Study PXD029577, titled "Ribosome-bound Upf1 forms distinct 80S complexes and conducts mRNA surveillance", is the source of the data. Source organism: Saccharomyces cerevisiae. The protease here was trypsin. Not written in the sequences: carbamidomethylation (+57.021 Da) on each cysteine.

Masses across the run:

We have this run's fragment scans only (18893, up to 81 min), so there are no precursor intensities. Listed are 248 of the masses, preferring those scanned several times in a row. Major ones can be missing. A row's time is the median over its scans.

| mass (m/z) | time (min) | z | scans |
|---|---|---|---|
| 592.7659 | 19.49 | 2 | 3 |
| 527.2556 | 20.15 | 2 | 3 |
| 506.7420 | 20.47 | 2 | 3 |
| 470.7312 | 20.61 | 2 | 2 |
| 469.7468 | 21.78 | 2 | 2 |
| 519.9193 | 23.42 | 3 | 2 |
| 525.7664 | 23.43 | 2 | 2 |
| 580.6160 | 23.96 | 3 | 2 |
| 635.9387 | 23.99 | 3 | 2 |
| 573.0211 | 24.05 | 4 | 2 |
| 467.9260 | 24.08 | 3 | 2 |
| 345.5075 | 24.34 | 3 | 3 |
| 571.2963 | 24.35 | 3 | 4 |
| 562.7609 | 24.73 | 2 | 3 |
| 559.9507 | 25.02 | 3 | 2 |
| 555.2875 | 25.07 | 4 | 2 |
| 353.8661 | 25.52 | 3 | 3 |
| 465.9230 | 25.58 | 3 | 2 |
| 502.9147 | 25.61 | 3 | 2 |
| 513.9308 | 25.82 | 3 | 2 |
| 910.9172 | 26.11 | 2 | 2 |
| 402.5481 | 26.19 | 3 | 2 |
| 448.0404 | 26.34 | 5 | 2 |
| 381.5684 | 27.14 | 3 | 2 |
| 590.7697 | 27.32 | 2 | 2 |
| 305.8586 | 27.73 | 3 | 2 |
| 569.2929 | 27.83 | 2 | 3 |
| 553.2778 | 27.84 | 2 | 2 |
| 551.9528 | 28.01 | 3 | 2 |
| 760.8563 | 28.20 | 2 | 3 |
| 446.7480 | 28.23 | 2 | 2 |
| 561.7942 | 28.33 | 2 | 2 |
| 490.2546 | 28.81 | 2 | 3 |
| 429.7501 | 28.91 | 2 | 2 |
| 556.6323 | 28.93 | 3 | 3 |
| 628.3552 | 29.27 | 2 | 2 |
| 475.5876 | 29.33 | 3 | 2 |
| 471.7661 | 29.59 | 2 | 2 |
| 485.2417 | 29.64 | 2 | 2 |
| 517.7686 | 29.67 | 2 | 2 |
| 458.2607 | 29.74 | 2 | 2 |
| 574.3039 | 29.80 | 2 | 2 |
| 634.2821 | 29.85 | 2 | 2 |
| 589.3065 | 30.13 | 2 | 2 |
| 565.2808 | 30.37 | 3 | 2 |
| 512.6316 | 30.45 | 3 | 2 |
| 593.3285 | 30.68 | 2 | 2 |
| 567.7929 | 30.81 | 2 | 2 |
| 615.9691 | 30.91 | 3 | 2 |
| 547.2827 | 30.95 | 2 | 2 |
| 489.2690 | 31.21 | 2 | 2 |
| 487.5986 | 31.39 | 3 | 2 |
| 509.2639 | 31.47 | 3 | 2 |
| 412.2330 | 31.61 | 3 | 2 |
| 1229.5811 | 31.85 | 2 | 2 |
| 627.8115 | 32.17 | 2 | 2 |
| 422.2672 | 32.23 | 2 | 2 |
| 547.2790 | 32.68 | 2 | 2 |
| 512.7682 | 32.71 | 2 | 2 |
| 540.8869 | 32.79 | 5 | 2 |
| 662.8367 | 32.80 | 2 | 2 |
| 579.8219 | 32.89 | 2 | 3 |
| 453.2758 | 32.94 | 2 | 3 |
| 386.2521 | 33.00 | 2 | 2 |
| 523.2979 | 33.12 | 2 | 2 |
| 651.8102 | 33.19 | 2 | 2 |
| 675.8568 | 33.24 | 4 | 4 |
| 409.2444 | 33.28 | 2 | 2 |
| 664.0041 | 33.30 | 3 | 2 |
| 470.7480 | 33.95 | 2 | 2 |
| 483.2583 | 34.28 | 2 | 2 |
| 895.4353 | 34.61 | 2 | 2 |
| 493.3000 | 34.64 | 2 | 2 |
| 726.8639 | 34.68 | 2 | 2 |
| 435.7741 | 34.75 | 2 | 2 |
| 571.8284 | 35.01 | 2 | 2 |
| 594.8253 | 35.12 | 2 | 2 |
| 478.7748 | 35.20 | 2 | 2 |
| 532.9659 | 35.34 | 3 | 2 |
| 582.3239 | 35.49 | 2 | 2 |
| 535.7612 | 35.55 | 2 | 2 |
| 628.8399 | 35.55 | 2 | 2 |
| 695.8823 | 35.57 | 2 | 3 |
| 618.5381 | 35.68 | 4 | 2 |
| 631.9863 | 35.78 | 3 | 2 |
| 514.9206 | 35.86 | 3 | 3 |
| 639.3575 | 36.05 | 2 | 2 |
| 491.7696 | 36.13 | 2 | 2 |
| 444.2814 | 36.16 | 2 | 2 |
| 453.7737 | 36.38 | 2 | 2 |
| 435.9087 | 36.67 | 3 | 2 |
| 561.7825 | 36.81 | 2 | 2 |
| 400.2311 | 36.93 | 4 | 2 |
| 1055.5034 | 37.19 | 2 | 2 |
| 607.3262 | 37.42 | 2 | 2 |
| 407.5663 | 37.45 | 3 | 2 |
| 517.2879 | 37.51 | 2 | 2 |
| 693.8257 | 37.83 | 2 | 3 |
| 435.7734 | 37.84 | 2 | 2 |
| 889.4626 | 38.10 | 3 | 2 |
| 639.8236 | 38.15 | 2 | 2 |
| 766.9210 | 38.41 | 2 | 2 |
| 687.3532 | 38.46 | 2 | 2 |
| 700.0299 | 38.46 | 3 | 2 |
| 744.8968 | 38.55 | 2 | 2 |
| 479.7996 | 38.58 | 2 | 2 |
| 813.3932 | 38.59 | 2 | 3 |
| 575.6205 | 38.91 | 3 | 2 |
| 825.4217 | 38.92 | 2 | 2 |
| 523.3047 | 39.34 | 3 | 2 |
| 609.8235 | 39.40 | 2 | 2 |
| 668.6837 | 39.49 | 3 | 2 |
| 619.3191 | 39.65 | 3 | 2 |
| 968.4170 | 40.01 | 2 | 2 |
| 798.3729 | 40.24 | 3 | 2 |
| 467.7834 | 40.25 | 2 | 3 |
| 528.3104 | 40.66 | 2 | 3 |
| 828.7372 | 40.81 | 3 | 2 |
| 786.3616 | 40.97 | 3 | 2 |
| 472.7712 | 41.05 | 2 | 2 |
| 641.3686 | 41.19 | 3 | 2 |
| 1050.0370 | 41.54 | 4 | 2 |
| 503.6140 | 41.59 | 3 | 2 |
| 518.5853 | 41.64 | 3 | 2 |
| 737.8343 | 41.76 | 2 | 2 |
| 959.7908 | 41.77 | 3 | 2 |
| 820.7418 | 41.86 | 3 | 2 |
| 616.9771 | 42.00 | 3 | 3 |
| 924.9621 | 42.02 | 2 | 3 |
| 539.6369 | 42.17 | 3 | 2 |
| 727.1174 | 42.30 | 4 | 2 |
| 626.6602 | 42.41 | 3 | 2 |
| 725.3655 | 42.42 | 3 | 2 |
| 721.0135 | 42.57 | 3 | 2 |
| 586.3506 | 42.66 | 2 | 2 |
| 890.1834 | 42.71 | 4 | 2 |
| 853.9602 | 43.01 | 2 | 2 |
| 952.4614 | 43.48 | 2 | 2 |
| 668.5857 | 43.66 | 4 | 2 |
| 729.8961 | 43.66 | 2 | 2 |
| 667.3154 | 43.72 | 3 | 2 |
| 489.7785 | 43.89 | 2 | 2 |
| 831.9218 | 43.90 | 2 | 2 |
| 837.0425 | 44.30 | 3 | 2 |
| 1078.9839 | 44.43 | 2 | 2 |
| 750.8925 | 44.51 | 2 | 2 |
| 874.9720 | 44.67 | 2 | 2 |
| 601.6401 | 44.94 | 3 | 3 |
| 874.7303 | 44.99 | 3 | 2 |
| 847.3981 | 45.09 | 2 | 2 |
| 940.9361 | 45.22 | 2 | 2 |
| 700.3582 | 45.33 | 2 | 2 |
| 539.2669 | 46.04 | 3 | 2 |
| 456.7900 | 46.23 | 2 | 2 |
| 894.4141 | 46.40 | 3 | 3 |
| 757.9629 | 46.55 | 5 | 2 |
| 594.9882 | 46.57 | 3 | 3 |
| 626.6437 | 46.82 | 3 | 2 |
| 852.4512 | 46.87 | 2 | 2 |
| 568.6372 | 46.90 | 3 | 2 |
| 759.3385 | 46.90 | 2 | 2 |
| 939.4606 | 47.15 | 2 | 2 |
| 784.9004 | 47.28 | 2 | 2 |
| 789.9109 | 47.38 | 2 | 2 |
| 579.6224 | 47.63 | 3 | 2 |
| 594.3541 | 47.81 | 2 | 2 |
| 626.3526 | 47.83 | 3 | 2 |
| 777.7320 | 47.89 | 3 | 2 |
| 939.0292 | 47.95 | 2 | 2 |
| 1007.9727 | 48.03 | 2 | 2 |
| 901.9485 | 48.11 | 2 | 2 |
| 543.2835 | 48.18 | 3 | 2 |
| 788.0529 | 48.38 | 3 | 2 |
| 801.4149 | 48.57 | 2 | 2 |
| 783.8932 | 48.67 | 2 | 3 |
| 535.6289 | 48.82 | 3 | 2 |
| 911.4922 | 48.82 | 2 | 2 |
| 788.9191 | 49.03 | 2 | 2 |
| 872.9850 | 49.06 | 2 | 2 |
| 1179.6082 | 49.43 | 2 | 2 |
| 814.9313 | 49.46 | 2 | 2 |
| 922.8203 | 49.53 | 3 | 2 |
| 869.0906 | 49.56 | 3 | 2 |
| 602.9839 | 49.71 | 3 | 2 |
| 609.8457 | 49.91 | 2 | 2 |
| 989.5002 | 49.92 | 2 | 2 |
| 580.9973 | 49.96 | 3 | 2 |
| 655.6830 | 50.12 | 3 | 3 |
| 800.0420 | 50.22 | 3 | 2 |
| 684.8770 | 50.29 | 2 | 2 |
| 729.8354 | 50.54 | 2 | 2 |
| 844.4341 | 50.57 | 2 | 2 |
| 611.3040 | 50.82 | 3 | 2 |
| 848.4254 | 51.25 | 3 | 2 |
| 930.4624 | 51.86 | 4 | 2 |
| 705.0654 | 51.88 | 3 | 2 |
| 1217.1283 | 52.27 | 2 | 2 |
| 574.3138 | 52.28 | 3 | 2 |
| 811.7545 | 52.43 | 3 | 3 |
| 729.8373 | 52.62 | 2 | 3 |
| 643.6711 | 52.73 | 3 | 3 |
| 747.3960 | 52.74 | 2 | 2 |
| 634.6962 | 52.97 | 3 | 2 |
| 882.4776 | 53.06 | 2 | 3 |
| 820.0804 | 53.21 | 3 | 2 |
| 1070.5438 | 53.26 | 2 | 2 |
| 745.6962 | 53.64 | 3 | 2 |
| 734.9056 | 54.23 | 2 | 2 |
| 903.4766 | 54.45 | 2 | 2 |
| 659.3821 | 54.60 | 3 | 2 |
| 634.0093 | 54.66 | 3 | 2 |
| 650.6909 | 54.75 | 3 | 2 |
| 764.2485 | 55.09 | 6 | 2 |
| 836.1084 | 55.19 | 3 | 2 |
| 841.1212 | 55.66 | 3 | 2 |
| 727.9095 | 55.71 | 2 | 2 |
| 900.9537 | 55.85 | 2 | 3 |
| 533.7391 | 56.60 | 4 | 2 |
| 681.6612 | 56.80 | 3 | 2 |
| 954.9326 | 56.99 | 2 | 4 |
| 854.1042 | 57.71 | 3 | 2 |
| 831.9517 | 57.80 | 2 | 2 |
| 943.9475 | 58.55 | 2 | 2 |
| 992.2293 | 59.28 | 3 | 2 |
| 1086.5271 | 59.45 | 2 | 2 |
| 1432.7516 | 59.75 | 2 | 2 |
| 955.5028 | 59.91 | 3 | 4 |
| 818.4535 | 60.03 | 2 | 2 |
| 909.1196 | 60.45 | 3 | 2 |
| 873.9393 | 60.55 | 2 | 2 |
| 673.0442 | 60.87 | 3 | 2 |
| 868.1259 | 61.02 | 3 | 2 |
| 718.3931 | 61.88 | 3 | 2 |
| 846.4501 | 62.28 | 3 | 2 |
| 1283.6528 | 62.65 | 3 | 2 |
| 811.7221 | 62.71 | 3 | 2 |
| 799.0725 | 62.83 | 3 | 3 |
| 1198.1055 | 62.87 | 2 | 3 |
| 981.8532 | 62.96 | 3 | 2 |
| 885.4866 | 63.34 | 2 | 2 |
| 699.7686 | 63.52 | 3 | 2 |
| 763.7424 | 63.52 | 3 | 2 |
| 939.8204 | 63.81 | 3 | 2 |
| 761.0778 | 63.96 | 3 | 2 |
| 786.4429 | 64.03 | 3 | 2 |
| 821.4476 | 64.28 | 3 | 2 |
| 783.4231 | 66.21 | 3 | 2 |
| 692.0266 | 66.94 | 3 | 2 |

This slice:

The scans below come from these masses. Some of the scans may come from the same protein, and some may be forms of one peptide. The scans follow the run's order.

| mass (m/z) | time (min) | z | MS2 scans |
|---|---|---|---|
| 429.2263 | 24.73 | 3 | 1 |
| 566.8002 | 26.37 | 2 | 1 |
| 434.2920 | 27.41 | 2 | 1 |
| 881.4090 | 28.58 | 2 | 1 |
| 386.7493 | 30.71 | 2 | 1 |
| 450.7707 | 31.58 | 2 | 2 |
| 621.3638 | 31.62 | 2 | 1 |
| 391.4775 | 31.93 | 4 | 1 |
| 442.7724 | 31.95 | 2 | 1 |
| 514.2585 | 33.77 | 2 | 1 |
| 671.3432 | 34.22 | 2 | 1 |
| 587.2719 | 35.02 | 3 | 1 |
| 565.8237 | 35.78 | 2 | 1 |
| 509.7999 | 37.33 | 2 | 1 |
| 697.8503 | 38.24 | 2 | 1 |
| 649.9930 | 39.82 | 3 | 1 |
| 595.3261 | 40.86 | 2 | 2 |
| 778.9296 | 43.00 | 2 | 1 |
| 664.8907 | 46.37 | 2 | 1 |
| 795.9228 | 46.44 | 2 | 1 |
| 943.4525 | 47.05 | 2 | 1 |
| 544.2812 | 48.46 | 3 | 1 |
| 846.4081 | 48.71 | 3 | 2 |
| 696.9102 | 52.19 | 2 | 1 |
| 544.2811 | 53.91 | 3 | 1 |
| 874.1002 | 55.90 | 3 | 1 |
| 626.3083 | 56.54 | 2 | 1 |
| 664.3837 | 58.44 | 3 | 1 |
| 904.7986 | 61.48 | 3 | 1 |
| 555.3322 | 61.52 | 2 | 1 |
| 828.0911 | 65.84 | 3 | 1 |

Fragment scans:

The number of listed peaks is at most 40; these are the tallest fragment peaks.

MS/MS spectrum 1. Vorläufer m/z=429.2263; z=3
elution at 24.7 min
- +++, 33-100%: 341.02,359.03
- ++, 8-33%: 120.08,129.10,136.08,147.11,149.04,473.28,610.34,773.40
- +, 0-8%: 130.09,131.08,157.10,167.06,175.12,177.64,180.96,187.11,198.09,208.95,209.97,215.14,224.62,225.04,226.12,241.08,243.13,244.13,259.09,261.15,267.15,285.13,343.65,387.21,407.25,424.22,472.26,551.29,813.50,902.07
Peak labels:
175.12 y1
473.28 y4
610.34 y5
773.40 y6
387.21 y6²⁺
472.26 y8²⁺
551.29 y10²⁺
157.10 a2
136.08 imm(Y)
Match: SPGTGLYHNLAR
Match confidence: 0.99
From: NAD-dependent protein deacetylase HST2 (HST2, P53686)

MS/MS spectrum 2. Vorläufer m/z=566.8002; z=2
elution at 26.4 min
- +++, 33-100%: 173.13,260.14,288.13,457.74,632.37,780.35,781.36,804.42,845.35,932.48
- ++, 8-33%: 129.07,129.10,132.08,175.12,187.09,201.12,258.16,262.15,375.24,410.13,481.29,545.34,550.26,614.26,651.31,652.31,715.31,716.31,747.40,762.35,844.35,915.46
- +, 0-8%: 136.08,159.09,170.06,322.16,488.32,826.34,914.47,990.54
Peak labels:
175.12 y1
262.15 y2
375.24 y3
488.32 y4
545.34 y5
632.37 y6
747.40 y7
804.42 y8
932.48 y9
201.12 b2
914.47 y9-H2O
915.46 y9-NH3
457.74 y9-H2O²⁺
173.13 a2
Match: SLQGDSGLISR
Match confidence: 0.99
From: Sodium/potassium exporting P-type ATPase 1 (ENA1, P13587) (or a close relative)

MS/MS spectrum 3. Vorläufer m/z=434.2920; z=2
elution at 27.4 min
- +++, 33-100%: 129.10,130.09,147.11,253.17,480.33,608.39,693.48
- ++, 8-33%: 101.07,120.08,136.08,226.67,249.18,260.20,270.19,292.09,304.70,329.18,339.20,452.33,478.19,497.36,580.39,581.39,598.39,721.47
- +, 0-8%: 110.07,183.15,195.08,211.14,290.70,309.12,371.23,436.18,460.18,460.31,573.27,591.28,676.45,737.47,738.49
Peak labels: none
Match: unknown

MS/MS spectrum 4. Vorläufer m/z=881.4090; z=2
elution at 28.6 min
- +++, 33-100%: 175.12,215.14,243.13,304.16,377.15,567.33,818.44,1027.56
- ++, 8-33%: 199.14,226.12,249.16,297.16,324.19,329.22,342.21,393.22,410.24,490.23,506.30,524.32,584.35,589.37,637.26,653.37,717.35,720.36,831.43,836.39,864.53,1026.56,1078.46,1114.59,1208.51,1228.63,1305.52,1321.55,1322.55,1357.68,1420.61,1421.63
Peak labels:
175.12 y1
304.16 y2
720.36 y6
1078.46 y9
1321.55 y11
1420.61 y12
243.13 b2
342.21 b3
324.19 b3-H2O
215.14 a2
1322.55 y11 iso1
1421.63 y12 iso1
Match: EIVVNENEDTISDER
Match confidence: 0.99
From: E3 ubiquitin-protein ligase listerin (RKR1, Q04781)

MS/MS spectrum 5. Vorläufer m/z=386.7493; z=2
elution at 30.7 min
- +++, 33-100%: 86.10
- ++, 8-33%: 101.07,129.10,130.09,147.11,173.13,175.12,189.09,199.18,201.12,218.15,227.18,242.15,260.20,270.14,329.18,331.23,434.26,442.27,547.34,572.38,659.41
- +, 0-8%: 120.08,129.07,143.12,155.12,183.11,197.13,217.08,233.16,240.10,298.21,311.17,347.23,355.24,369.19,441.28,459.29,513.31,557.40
Peak labels:
147.11 y1
218.15 y2
331.23 y3
459.29 y4
572.38 y5
659.41 y6
201.12 b2
442.27 b4
129.10 y1-H2O
130.09 y1-NH3
441.28 y4-H2O
183.11 b2-H2O
173.13 a2
242.15 int. LQ
311.17 int. SLQ-H2O
329.18 int. SLQ
355.24 int. LQL
86.10 imm(L/I)
101.07 imm(Q)
Match: LSLQLAK
Match confidence: 0.99
From: E3 ubiquitin-protein ligase listerin (RKR1, Q04781)

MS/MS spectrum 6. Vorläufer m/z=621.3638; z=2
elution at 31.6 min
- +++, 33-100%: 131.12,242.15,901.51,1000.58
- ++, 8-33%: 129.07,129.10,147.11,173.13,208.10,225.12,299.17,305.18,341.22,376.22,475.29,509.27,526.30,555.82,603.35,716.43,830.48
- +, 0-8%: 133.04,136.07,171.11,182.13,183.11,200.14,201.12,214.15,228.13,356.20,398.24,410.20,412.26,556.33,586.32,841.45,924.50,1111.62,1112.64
Peak labels:
147.11 y1
305.18 y3
376.22 y4
475.29 y5
603.35 y6
716.43 y7
830.48 y8
901.51 y9
1000.58 y10
242.15 b2
341.22 b3
412.26 b4
526.30 b5
129.10 y1-H2O
200.14 y2-H2O
201.12 y2-NH3
586.32 y6-NH3
1111.62 y11-NH3
555.82 y11-H2O²⁺
225.12 b2-NH3
509.27 b5-NH3
214.15 a2
171.11 int. VA
228.13 int. QV
299.17 int. QVA
356.20 int. NLQ
398.24 int. VANL
Match: LQVANLQVASAK
Match confidence: 0.99
From: Mitochondrial ornithine transporter 1 (ORT1, Q12375)

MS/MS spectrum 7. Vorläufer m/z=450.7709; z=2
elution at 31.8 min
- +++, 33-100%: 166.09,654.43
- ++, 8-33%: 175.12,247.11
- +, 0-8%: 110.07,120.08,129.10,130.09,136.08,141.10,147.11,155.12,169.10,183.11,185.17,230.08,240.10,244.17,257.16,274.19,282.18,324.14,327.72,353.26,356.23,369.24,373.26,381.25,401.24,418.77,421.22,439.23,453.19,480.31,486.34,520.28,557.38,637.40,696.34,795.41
Peak labels:
175.12 y1
274.19 y2
373.26 y3
486.34 y4
557.38 y5
654.43 y6
327.72 y6²⁺
401.24 y7²⁺
247.11 b2
257.16 y2-NH3
356.23 y3-NH3
637.40 y6-NH3
369.24 y7-CH4SO²⁺
183.11 b2-CH4SO
418.77 precursor-CH4SO²⁺
141.10 int. PA-CO
169.10 int. PA
282.18 int. PAI
381.25 int. PAIV
480.31 int. PAIVV
Match: VM(+15.99)PAIVVR
Match confidence: 0.99
From: Large ribosomal subunit protein uL14A (RPL23A, P0CX41)

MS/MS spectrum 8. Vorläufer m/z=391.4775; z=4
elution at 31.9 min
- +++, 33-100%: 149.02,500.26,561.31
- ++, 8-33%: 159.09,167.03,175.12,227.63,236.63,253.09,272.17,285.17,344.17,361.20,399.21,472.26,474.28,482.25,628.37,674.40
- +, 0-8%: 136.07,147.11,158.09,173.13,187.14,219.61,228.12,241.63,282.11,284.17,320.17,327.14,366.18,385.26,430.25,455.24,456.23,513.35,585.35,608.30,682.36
Peak labels:
175.12 y1
272.17 y2
385.26 y3
513.35 y4
628.37 y5
361.20 b6²⁺
158.09 y1-NH3
Match: IIDHLETIDKIPR
Match confidence: 0.99
From: Histone-lysine N-methyltransferase, H3 lysine-79 specific (DOT1, Q04089)

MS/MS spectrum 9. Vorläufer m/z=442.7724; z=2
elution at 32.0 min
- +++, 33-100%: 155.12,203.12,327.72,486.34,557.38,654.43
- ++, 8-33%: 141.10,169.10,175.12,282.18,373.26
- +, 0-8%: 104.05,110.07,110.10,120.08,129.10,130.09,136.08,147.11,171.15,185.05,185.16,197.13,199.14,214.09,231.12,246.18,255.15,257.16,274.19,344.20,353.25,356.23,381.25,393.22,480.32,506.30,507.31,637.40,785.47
Against scan 7, the neutral mass is about 16.00 Da lighter. The peaks in common include that scan's y1, y2, y3, y4, y5, y6 and y6²⁺. Moved by the same mass: scan 7's b2 to 231.12.
Peak labels:
175.12 y1
274.19 y2
373.26 y3
486.34 y4
557.38 y5
654.43 y6
327.72 y6²⁺
785.47 y7
231.12 b2
257.16 y2-NH3
356.23 y3-NH3
637.40 y6-NH3
203.12 a2
141.10 int. PA-CO
169.10 int. PA
171.15 int. VV-CO
199.14 int. VV
282.18 int. PAI
381.25 int. PAIV
480.32 int. PAIVV
104.05 imm(M)
Match: VMPAIVVR
Match confidence: 0.99
From: Large ribosomal subunit protein uL14A (RPL23A, P0CX41)

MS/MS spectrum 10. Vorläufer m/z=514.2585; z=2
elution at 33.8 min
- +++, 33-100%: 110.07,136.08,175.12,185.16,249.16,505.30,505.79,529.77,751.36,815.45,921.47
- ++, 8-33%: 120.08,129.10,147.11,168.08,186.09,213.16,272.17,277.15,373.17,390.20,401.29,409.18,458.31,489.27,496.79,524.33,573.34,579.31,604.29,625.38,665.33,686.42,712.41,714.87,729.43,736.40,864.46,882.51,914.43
Peak labels:
147.11 y1
390.20 y3
489.27 y4
604.29 y5
751.36 y6
914.43 y7
277.15 b2
129.10 y1-H2O
373.17 y3-NH3
249.16 a2
120.08 imm(F)
136.08 imm(Y)
Match: LYFDVNEK
Match confidence: 0.99
From: DNA-directed RNA polymerase III subunit RPC8 (RPC25, P35718)

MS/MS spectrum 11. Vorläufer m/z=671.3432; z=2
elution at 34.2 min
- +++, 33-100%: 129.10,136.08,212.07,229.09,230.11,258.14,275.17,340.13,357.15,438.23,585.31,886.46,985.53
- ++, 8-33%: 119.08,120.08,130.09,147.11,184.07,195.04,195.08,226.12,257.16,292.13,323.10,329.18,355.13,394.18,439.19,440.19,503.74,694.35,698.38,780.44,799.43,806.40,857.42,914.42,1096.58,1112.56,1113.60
Peak labels:
147.11 y1
275.17 y2
438.23 y3
585.31 y4
698.38 y5
799.43 y6
886.46 y7
985.53 y8
229.09 b2
357.15 b3
129.10 y1-H2O
130.09 y1-NH3
257.16 y2-H2O
258.14 y2-NH3
1096.58 y9-NH3
212.07 b2-NH3
340.13 b3-NH3
439.19 b4-NH3
292.13 int. YQ
120.08 imm(F)
136.08 imm(Y)
Match: NNQVSTLFYQK
Match confidence: 0.99
From: E3 ubiquitin-protein ligase listerin (RKR1, Q04781)

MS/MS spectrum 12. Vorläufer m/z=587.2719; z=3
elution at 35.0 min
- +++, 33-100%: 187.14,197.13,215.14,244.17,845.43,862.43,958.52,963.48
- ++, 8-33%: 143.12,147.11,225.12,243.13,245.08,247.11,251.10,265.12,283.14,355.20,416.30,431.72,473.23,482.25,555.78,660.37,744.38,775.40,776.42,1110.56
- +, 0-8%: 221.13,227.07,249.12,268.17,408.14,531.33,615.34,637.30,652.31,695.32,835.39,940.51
Peak labels:
147.11 y1
416.30 y3
531.33 y4
660.37 y5
775.40 y6
862.43 y7
431.72 y7²⁺
963.48 y8
482.25 y8²⁺
1110.56 y9
555.78 y9²⁺
637.30 y10²⁺
243.13 b2
473.23 y8-H2O²⁺
225.12 b2-H2O
215.14 a2
221.13 int. FT-CO
227.07 int. ED-H2O
245.08 int. ED
249.12 int. FT
408.14 int. EDY
Match: EIEDYFTSDEDIRK
Match confidence: 0.99
From: E3 ubiquitin-protein ligase listerin (RKR1, Q04781)
Apparently also in the isolation window: TLLTEEIEPK, charge 2, m/z 586.82; its peaks: y2 244.17, y5 615.34, y6 744.38, y7 845.43, y8 958.52

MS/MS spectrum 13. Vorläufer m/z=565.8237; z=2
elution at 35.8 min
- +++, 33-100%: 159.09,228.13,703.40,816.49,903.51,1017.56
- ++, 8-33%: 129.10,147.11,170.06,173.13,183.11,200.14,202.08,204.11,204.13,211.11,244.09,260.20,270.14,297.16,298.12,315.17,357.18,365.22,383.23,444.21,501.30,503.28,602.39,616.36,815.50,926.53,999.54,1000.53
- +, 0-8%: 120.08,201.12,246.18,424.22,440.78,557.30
Peak labels:
147.11 y1
260.20 y2
503.28 y4
616.36 y5
703.40 y6
816.49 y7
903.51 y8
1017.56 y9
228.13 b2
315.17 b3
129.10 y1-H2O
999.54 y9-H2O
1000.53 y9-NH3
211.11 b2-NH3
297.16 b3-H2O
200.14 a2
173.13 int. SI-CO
183.11 int. SI-H2O
201.12 int. SI
202.08 int. NS
244.09 int. NE
357.18 int. LNE
444.21 int. SLNE
Match: INSISLNELK
Match confidence: 0.99
From: ATP-dependent RNA helicase DBP9 (DBP9, Q06218)

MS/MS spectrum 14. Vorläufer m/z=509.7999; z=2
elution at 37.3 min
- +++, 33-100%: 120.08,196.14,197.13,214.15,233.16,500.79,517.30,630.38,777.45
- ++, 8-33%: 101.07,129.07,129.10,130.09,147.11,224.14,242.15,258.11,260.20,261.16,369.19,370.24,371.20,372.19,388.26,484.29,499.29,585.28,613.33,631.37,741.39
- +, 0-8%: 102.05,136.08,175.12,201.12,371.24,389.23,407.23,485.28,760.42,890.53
Peak labels:
147.11 y1
260.20 y2
388.26 y3
517.30 y4
630.38 y5
777.45 y6
890.53 y7
242.15 b2
129.10 y1-H2O
130.09 y1-NH3
370.24 y3-H2O
499.29 y4-H2O
760.42 y6-NH3
224.14 b2-H2O
372.19 b3-NH3
484.29 b4-H2O
485.28 b4-NH3
613.33 b5-H2O
741.39 b6-H2O
101.07 a1
214.15 a2
500.79 precursor-H2O²⁺
233.16 int. IF-CO
258.11 int. EQ
261.16 int. IF
102.05 imm(E)
120.08 imm(F)
Match: QIFIEQLK
Match confidence: 0.99
From: E3 ubiquitin-protein ligase listerin (RKR1, Q04781)

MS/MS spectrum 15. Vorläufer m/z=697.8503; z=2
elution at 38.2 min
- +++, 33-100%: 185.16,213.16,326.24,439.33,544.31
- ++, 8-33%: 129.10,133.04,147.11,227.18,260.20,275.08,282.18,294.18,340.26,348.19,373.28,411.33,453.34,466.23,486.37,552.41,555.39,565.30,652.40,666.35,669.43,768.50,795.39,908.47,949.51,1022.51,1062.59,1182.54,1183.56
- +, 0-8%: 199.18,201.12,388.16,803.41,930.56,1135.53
Peak labels:
147.11 y1
294.18 y2
466.23 y4
565.30 y5
666.35 y6
795.39 y7
908.47 y8
1022.51 y9
1182.54 y10
213.16 b2
129.10 y1-H2O
185.16 a2
388.16 int. LCN
133.04 imm(C(cam))
Match: VLCNLETVGDFK
Match confidence: 0.99
From: NAD-dependent protein deacetylase HST2 (HST2, P53686)

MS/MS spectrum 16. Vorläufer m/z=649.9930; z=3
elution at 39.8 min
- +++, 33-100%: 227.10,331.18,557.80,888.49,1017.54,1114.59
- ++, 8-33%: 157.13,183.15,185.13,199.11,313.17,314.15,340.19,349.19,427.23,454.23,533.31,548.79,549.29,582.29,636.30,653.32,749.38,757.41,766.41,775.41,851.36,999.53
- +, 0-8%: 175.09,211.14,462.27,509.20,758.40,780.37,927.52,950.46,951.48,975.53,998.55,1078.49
Peak labels:
509.20 y4
851.36 y7
1078.49 y10
757.41 b7
927.52 b9
998.55 b10
340.19 b3-NH3
Match: KLDSLEALGAVNDICSDK
Match confidence: 0.90
From: Sodium/potassium exporting P-type ATPase 1 (ENA1, P13587) (or a close relative)

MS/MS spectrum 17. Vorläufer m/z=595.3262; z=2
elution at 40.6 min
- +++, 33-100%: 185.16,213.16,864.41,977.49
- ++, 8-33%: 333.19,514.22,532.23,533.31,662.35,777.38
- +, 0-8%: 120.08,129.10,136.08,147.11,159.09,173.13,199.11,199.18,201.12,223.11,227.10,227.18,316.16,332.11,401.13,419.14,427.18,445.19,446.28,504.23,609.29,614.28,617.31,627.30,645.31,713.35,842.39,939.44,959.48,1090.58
Peak labels:
147.11 y1
333.19 y2
446.28 y3
533.31 y4
662.35 y5
777.38 y6
864.41 y7
977.49 y8
1090.58 y9
213.16 b2
129.10 y1-H2O
316.16 y2-NH3
959.48 y8-H2O
185.16 a2
173.13 int. LS-CO
199.18 int. IL-CO
201.12 int. LS
227.18 int. IL
332.11 int. SDE
419.14 int. SDES
445.19 int. LSDE
159.09 imm(W)
Match: VILSDESIWK
Match confidence: 0.99
From: E3 ubiquitin-protein ligase listerin (RKR1, Q04781)

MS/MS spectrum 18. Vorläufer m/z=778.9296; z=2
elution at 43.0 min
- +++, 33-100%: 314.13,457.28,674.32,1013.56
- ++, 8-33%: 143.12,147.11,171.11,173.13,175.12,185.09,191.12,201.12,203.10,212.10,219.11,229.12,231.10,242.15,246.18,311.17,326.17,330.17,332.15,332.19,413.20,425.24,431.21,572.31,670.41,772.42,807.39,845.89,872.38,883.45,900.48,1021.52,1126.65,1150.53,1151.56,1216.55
Peak labels:
147.11 y1
246.18 y2
457.28 y4
572.31 y5
772.42 y7
900.48 y8
1013.56 y9
1126.65 y10
203.10 b2
332.15 b3
431.21 b4
883.45 y8-NH3
185.09 b2-H2O
314.13 b3-H2O
413.20 b4-H2O
173.13 int. SL-CO
201.12 int. SL
212.10 int. PN
229.12 int. EV
231.10 int. TE
242.15 int. LQ
311.17 int. PNV
326.17 int. LDP
330.17 int. TEV
Match: TTEVLLQSLDPNVK
Match confidence: 0.99
From: Glycerophosphocholine phosphodiesterase GDE1 (GDE1, Q02979)

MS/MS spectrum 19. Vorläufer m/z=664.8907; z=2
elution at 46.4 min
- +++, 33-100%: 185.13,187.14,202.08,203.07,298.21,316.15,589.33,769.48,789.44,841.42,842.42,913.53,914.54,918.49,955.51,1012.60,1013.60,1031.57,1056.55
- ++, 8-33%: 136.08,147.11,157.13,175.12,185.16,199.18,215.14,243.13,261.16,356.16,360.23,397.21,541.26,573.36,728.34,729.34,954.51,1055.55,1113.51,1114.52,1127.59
Peak labels:
147.11 y1
261.16 y2
360.23 y3
589.33 y6
789.44 y8
918.49 y9
1031.57 y10
185.13 b2
298.21 b3
157.13 a2
Match: LALLESLGATVNK
Match confidence: 0.99
From: Putative mitochondrial cysteine synthase (MCY1, P53206)
Apparently also in the isolation window: NSATILNYFER, charge 2, m/z 664.34; its peaks: y1 175.12, b2 202.08, y5 728.34, y6 841.42, y7 954.51, y8 1055.55

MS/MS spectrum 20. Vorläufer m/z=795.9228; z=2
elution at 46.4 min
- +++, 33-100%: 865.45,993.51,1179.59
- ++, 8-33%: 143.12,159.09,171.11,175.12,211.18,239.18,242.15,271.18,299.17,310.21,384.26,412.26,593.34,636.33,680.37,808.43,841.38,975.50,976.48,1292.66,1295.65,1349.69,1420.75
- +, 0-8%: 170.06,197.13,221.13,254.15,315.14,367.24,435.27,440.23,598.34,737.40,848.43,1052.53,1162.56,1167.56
Peak labels:
175.12 y1
435.27 y3
593.34 y5
680.37 y6
808.43 y7
865.45 y8
993.51 y9
1179.59 y10
1349.69 y12
1420.75 y13
171.11 b2
242.15 b3
299.17 b4
412.26 b5
598.34 b6
271.18 y2-NH3
848.43 y8-NH3
975.50 y9-H2O
976.48 y9-NH3
1162.56 y10-NH3
143.12 a2
384.26 a5
315.14 int. WQ
159.09 imm(W)
Match: GLAGLWQGQSGTFIR
Match confidence: 0.99
From: Mitochondrial ornithine transporter 1 (ORT1, Q12375)

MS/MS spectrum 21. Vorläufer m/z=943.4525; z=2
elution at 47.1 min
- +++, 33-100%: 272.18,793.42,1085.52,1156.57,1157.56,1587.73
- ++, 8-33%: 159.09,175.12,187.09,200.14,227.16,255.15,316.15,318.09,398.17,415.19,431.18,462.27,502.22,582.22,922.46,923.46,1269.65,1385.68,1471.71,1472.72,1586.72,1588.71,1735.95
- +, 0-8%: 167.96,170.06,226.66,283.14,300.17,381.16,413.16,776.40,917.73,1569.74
Peak labels:
175.12 y1
462.27 y4
793.42 y7
922.46 y8
1085.52 y9
1156.57 y10
1269.65 y11
1471.71 y13
1586.72 y14
300.17 b2
415.19 b3
502.22 b4
776.40 y7-NH3
272.18 a2
316.15 int. LDS
318.09 int. DSD
431.18 int. LDSD
159.09 imm(W)
923.46 y8 iso1
1157.56 y10 iso1
1472.72 y13 iso1
Match: WLDSDLAYEPSFSTVR
Match confidence: 0.99
From: E3 ubiquitin-protein ligase listerin (RKR1, Q04781)

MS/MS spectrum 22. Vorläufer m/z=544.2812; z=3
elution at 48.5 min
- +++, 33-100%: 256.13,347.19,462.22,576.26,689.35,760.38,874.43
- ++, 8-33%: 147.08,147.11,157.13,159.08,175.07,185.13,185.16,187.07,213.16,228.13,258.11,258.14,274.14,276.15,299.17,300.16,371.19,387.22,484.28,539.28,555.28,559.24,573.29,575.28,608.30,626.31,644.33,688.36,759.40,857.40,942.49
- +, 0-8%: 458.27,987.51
Peak labels:
147.11 y1
276.15 y2
576.26 y9²⁺
213.16 b2
258.14 y2-H2O
185.16 a2
Match: LVPVAM(+15.99)NTPKCQEK
Match confidence: 0.40
From: Uncharacterized protein YKR041W (YKR041W, P36134), if the peptide is right

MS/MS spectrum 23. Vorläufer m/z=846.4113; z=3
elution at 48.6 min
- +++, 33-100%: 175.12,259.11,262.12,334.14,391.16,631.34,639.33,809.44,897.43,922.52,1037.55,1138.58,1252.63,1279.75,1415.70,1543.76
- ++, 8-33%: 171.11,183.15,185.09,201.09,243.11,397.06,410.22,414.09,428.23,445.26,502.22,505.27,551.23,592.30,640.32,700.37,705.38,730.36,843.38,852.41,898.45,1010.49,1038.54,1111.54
Peak labels:
175.12 y1
445.26 y4
639.33 y6
809.44 y8
922.52 y9
1037.55 y10
1138.58 y11
1252.63 y12
1415.70 y13
1543.76 y14
334.14 b3
391.16 b4
428.23 y4-NH3
259.11 b2-H2O
171.11 int. GI
262.12 int. FGG
Match: (+42.01)-SFGGINTFQQYNTDLGLGHNGVR
Match confidence: 0.99
From: E3 ubiquitin-protein ligase listerin (RKR1, Q04781)

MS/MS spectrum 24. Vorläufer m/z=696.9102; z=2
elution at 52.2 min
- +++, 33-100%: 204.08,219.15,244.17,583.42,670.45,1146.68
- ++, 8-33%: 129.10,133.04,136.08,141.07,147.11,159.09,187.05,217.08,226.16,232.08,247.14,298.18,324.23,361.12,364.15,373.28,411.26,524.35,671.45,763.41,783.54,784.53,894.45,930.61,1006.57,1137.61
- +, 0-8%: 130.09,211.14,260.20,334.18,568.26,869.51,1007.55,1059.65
Peak labels:
147.11 y1
260.20 y2
373.28 y3
583.42 y5
670.45 y6
783.54 y7
930.61 y8
1059.65 y9
1146.68 y10
247.14 b2
334.18 b3
129.10 y1-H2O
130.09 y1-NH3
219.15 a2
211.14 int. PI
217.08 int. SE
298.18 int. ISP
324.23 int. PIL
364.15 int. SEF
411.26 int. ISPI
Match: FVSEFISPILIK
Match confidence: 0.99
From: E3 ubiquitin-protein ligase listerin (RKR1, Q04781)

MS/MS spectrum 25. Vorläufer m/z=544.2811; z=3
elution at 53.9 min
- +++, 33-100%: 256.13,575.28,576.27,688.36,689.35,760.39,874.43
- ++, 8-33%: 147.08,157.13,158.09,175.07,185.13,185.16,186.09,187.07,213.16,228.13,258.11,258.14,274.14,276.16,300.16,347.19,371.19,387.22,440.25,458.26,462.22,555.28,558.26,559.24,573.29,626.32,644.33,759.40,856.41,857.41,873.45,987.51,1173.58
Peak labels: none
Match: none found

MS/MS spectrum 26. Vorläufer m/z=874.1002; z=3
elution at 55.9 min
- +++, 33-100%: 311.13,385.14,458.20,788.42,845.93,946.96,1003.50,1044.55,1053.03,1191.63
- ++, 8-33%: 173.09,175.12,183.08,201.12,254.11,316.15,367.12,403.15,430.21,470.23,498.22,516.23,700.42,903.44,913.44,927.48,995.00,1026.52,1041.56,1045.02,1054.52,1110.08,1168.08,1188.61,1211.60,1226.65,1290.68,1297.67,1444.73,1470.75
Peak labels:
175.12 y1
788.42 y14²⁺
845.93 y15²⁺
903.44 y16²⁺
946.96 y17²⁺
1003.50 y18²⁺
1053.03 y19²⁺
403.15 b4
516.23 b5
913.44 y8-NH3
1226.65 y11-NH3
183.08 b2-H2O
385.14 b4-H2O
498.22 b5-H2O
173.09 a2
201.12 int. LS
316.15 int. SDI
Match: EASDIVLSDDNFASILNAVEEGRR
Match confidence: 0.90
From: Sodium/potassium exporting P-type ATPase 1 (ENA1, P13587) (or a close relative)

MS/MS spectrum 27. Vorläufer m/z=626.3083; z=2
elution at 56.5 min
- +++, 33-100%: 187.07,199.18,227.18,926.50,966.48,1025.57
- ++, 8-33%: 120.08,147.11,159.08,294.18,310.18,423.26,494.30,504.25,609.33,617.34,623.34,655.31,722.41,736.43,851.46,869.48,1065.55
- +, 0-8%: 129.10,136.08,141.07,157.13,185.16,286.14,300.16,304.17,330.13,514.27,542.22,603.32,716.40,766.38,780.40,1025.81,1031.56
Peak labels:
147.11 y1
294.18 y2
494.30 y4
623.34 y5
736.43 y6
851.46 y7
966.48 y8
1065.55 y9
187.07 b2
286.14 b3
129.10 y1-H2O
159.08 a2
330.13 int. VDD
120.08 imm(F)
Match: DAVDDLESLFK
Match confidence: 0.99
From: Alanine--tRNA ligase, mitochondrial (ALA1, P40825)

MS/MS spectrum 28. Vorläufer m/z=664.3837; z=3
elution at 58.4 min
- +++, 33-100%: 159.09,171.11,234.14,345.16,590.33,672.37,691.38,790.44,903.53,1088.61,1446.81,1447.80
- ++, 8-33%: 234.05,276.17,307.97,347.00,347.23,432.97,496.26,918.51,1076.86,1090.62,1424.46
Peak labels:
234.14 y2
347.23 y3
590.33 y5
691.38 y6
790.44 y7
903.53 y8
1446.81 y13
171.11 b2
1088.61 b10
276.17 int. FK
345.16 int. TGW
159.09 imm(W)
1447.80 y13 iso1
Match: AVVFKPFLGEIVTGWISK
Match confidence: 0.90
From: DNA-directed RNA polymerase III subunit RPC8 (RPC25, P35718)

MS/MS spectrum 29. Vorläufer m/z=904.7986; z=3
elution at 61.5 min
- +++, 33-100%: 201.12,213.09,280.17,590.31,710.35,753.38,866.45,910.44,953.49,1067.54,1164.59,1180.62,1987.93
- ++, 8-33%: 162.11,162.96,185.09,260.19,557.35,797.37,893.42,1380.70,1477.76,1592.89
Peak labels:
260.19 y2
590.31 y5
753.38 y6
866.45 y7
953.49 y8
1067.54 y9
1180.62 y10
201.12 b2
910.44 b8
893.42 b8-NH3
185.09 int. PS
213.09 int. PD
Match: ISLNYFDGLPDPSLLNSLYSNELK
Match confidence: 0.90
From: E3 ubiquitin-protein ligase listerin (RKR1, Q04781)

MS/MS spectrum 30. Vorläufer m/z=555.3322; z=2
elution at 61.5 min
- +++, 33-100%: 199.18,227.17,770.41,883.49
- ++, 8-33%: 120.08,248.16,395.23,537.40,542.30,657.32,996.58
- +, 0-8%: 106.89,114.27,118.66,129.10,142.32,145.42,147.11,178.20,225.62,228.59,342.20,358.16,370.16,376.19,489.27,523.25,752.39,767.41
Peak labels:
147.11 y1
248.16 y2
395.23 y3
542.30 y4
657.32 y5
770.41 y6
883.49 y7
996.58 y8
227.17 b2
129.10 y1-H2O
752.39 y6-H2O
199.18 a2
342.20 int. LLD
376.19 int. LDF
489.27 int. LLDF
523.25 int. LDFF
120.08 imm(F)
Match: LLLLDFFTK
Match confidence: 0.99
From: E3 ubiquitin-protein ligase listerin (RKR1, Q04781)

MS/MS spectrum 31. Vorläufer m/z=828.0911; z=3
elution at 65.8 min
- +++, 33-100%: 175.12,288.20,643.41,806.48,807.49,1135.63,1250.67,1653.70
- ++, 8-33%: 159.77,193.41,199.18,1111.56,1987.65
Peak labels:
175.12 y1
288.20 y2
643.41 y5
806.48 y6
1135.63 y9
1250.67 y10
199.18 a2
Match: LLADSLSMCQIDDTLYLLELR
Match confidence: 0.90
From: E3 ubiquitin-protein ligase listerin (RKR1, Q04781)

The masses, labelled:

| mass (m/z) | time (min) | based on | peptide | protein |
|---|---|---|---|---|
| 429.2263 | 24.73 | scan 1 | SPGTGLYHNLAR | HST2 |
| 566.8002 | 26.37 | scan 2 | SLQGDSGLISR | ENA1 (or a close relative) |
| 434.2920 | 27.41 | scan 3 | no label | - |
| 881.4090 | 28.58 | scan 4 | EIVVNENEDTISDER | RKR1 |
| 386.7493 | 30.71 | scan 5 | LSLQLAK | RKR1 |
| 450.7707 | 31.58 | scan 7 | VM(+15.99)PAIVVR | RPL23A |
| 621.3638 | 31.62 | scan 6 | LQVANLQVASAK | ORT1 |
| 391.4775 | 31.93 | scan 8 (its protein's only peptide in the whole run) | IIDHLETIDKIPR | DOT1 (rests on one peptide) |
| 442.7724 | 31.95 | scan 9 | VMPAIVVR | RPL23A |
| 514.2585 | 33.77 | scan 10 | LYFDVNEK | RPC25 |
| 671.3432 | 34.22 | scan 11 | NNQVSTLFYQK | RKR1 |
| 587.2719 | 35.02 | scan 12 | EIEDYFTSDEDIRK | RKR1 |
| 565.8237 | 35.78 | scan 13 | INSISLNELK | DBP9 |
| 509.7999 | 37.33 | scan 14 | QIFIEQLK | RKR1 |
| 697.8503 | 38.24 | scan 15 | VLCNLETVGDFK | HST2 |
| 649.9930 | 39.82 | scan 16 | KLDSLEALGAVNDICSDK | ENA1 (or a close relative) |
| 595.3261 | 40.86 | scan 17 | VILSDESIWK | RKR1 |
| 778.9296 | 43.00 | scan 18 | TTEVLLQSLDPNVK | GDE1 |
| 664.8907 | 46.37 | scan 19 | LALLESLGATVNK | MCY1 |
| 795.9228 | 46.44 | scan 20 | GLAGLWQGQSGTFIR | ORT1 |
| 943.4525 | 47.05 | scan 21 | WLDSDLAYEPSFSTVR | RKR1 |
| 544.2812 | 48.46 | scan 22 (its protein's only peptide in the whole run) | LVPVAM(+15.99)NTPKCQEK (only a guess) | YKR041W, if the peptide is right (rests on one peptide) |
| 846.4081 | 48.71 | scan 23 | (+42.01)-SFGGINTFQQYNTDLGLGHNGVR | RKR1 |
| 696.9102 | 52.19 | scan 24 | FVSEFISPILIK | RKR1 |
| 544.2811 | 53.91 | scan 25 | no label | - |
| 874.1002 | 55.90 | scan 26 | EASDIVLSDDNFASILNAVEEGRR | ENA1 (or a close relative) |
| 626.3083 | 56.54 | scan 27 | DAVDDLESLFK | ALA1 |
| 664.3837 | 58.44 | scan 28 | AVVFKPFLGEIVTGWISK | RPC25 |
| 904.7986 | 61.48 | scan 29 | ISLNYFDGLPDPSLLNSLYSNELK | RKR1 |
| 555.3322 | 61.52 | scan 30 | LLLLDFFTK | RKR1 |
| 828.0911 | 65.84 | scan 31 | LLADSLSMCQIDDTLYLLELR | RKR1 |

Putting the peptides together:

- Scans 1 and 15: 2 peptides of NAD-dependent protein deacetylase HST2 (HST2, P53686). These scans cover residues 46-57 and 245-256 of its 357 residues.
- Scans 2, 16 and 26: 3 peptides of Sodium/potassium exporting P-type ATPase 1 (ENA1, P13587). These scans cover residues 239-249, 353-370 and 784-807 of its 1091 residues. Each could also come from a close relative.
- Scans 4, 5, 11, 12, 14, 17, 21, 23, 24, 29, 30 and 31: 12 peptides of E3 ubiquitin-protein ligase listerin (RKR1, Q04781). These scans cover residues 2-48, 183-197, 239-248, 461-474, 711-717, 1034-1058, 1079-1099, 1144-1154, 1288-1295 and 1386-1397 of its 1562 residues.
- Scans 6 and 20: 2 peptides of Mitochondrial ornithine transporter 1 (ORT1, Q12375). These scans cover residues 135-146 and 164-178 of its 292 residues.
- Scans 10 and 28: 2 peptides of DNA-directed RNA polymerase III subunit RPC8 (RPC25, P35718). These scans cover residues 74-91 and 138-145 of its 212 residues.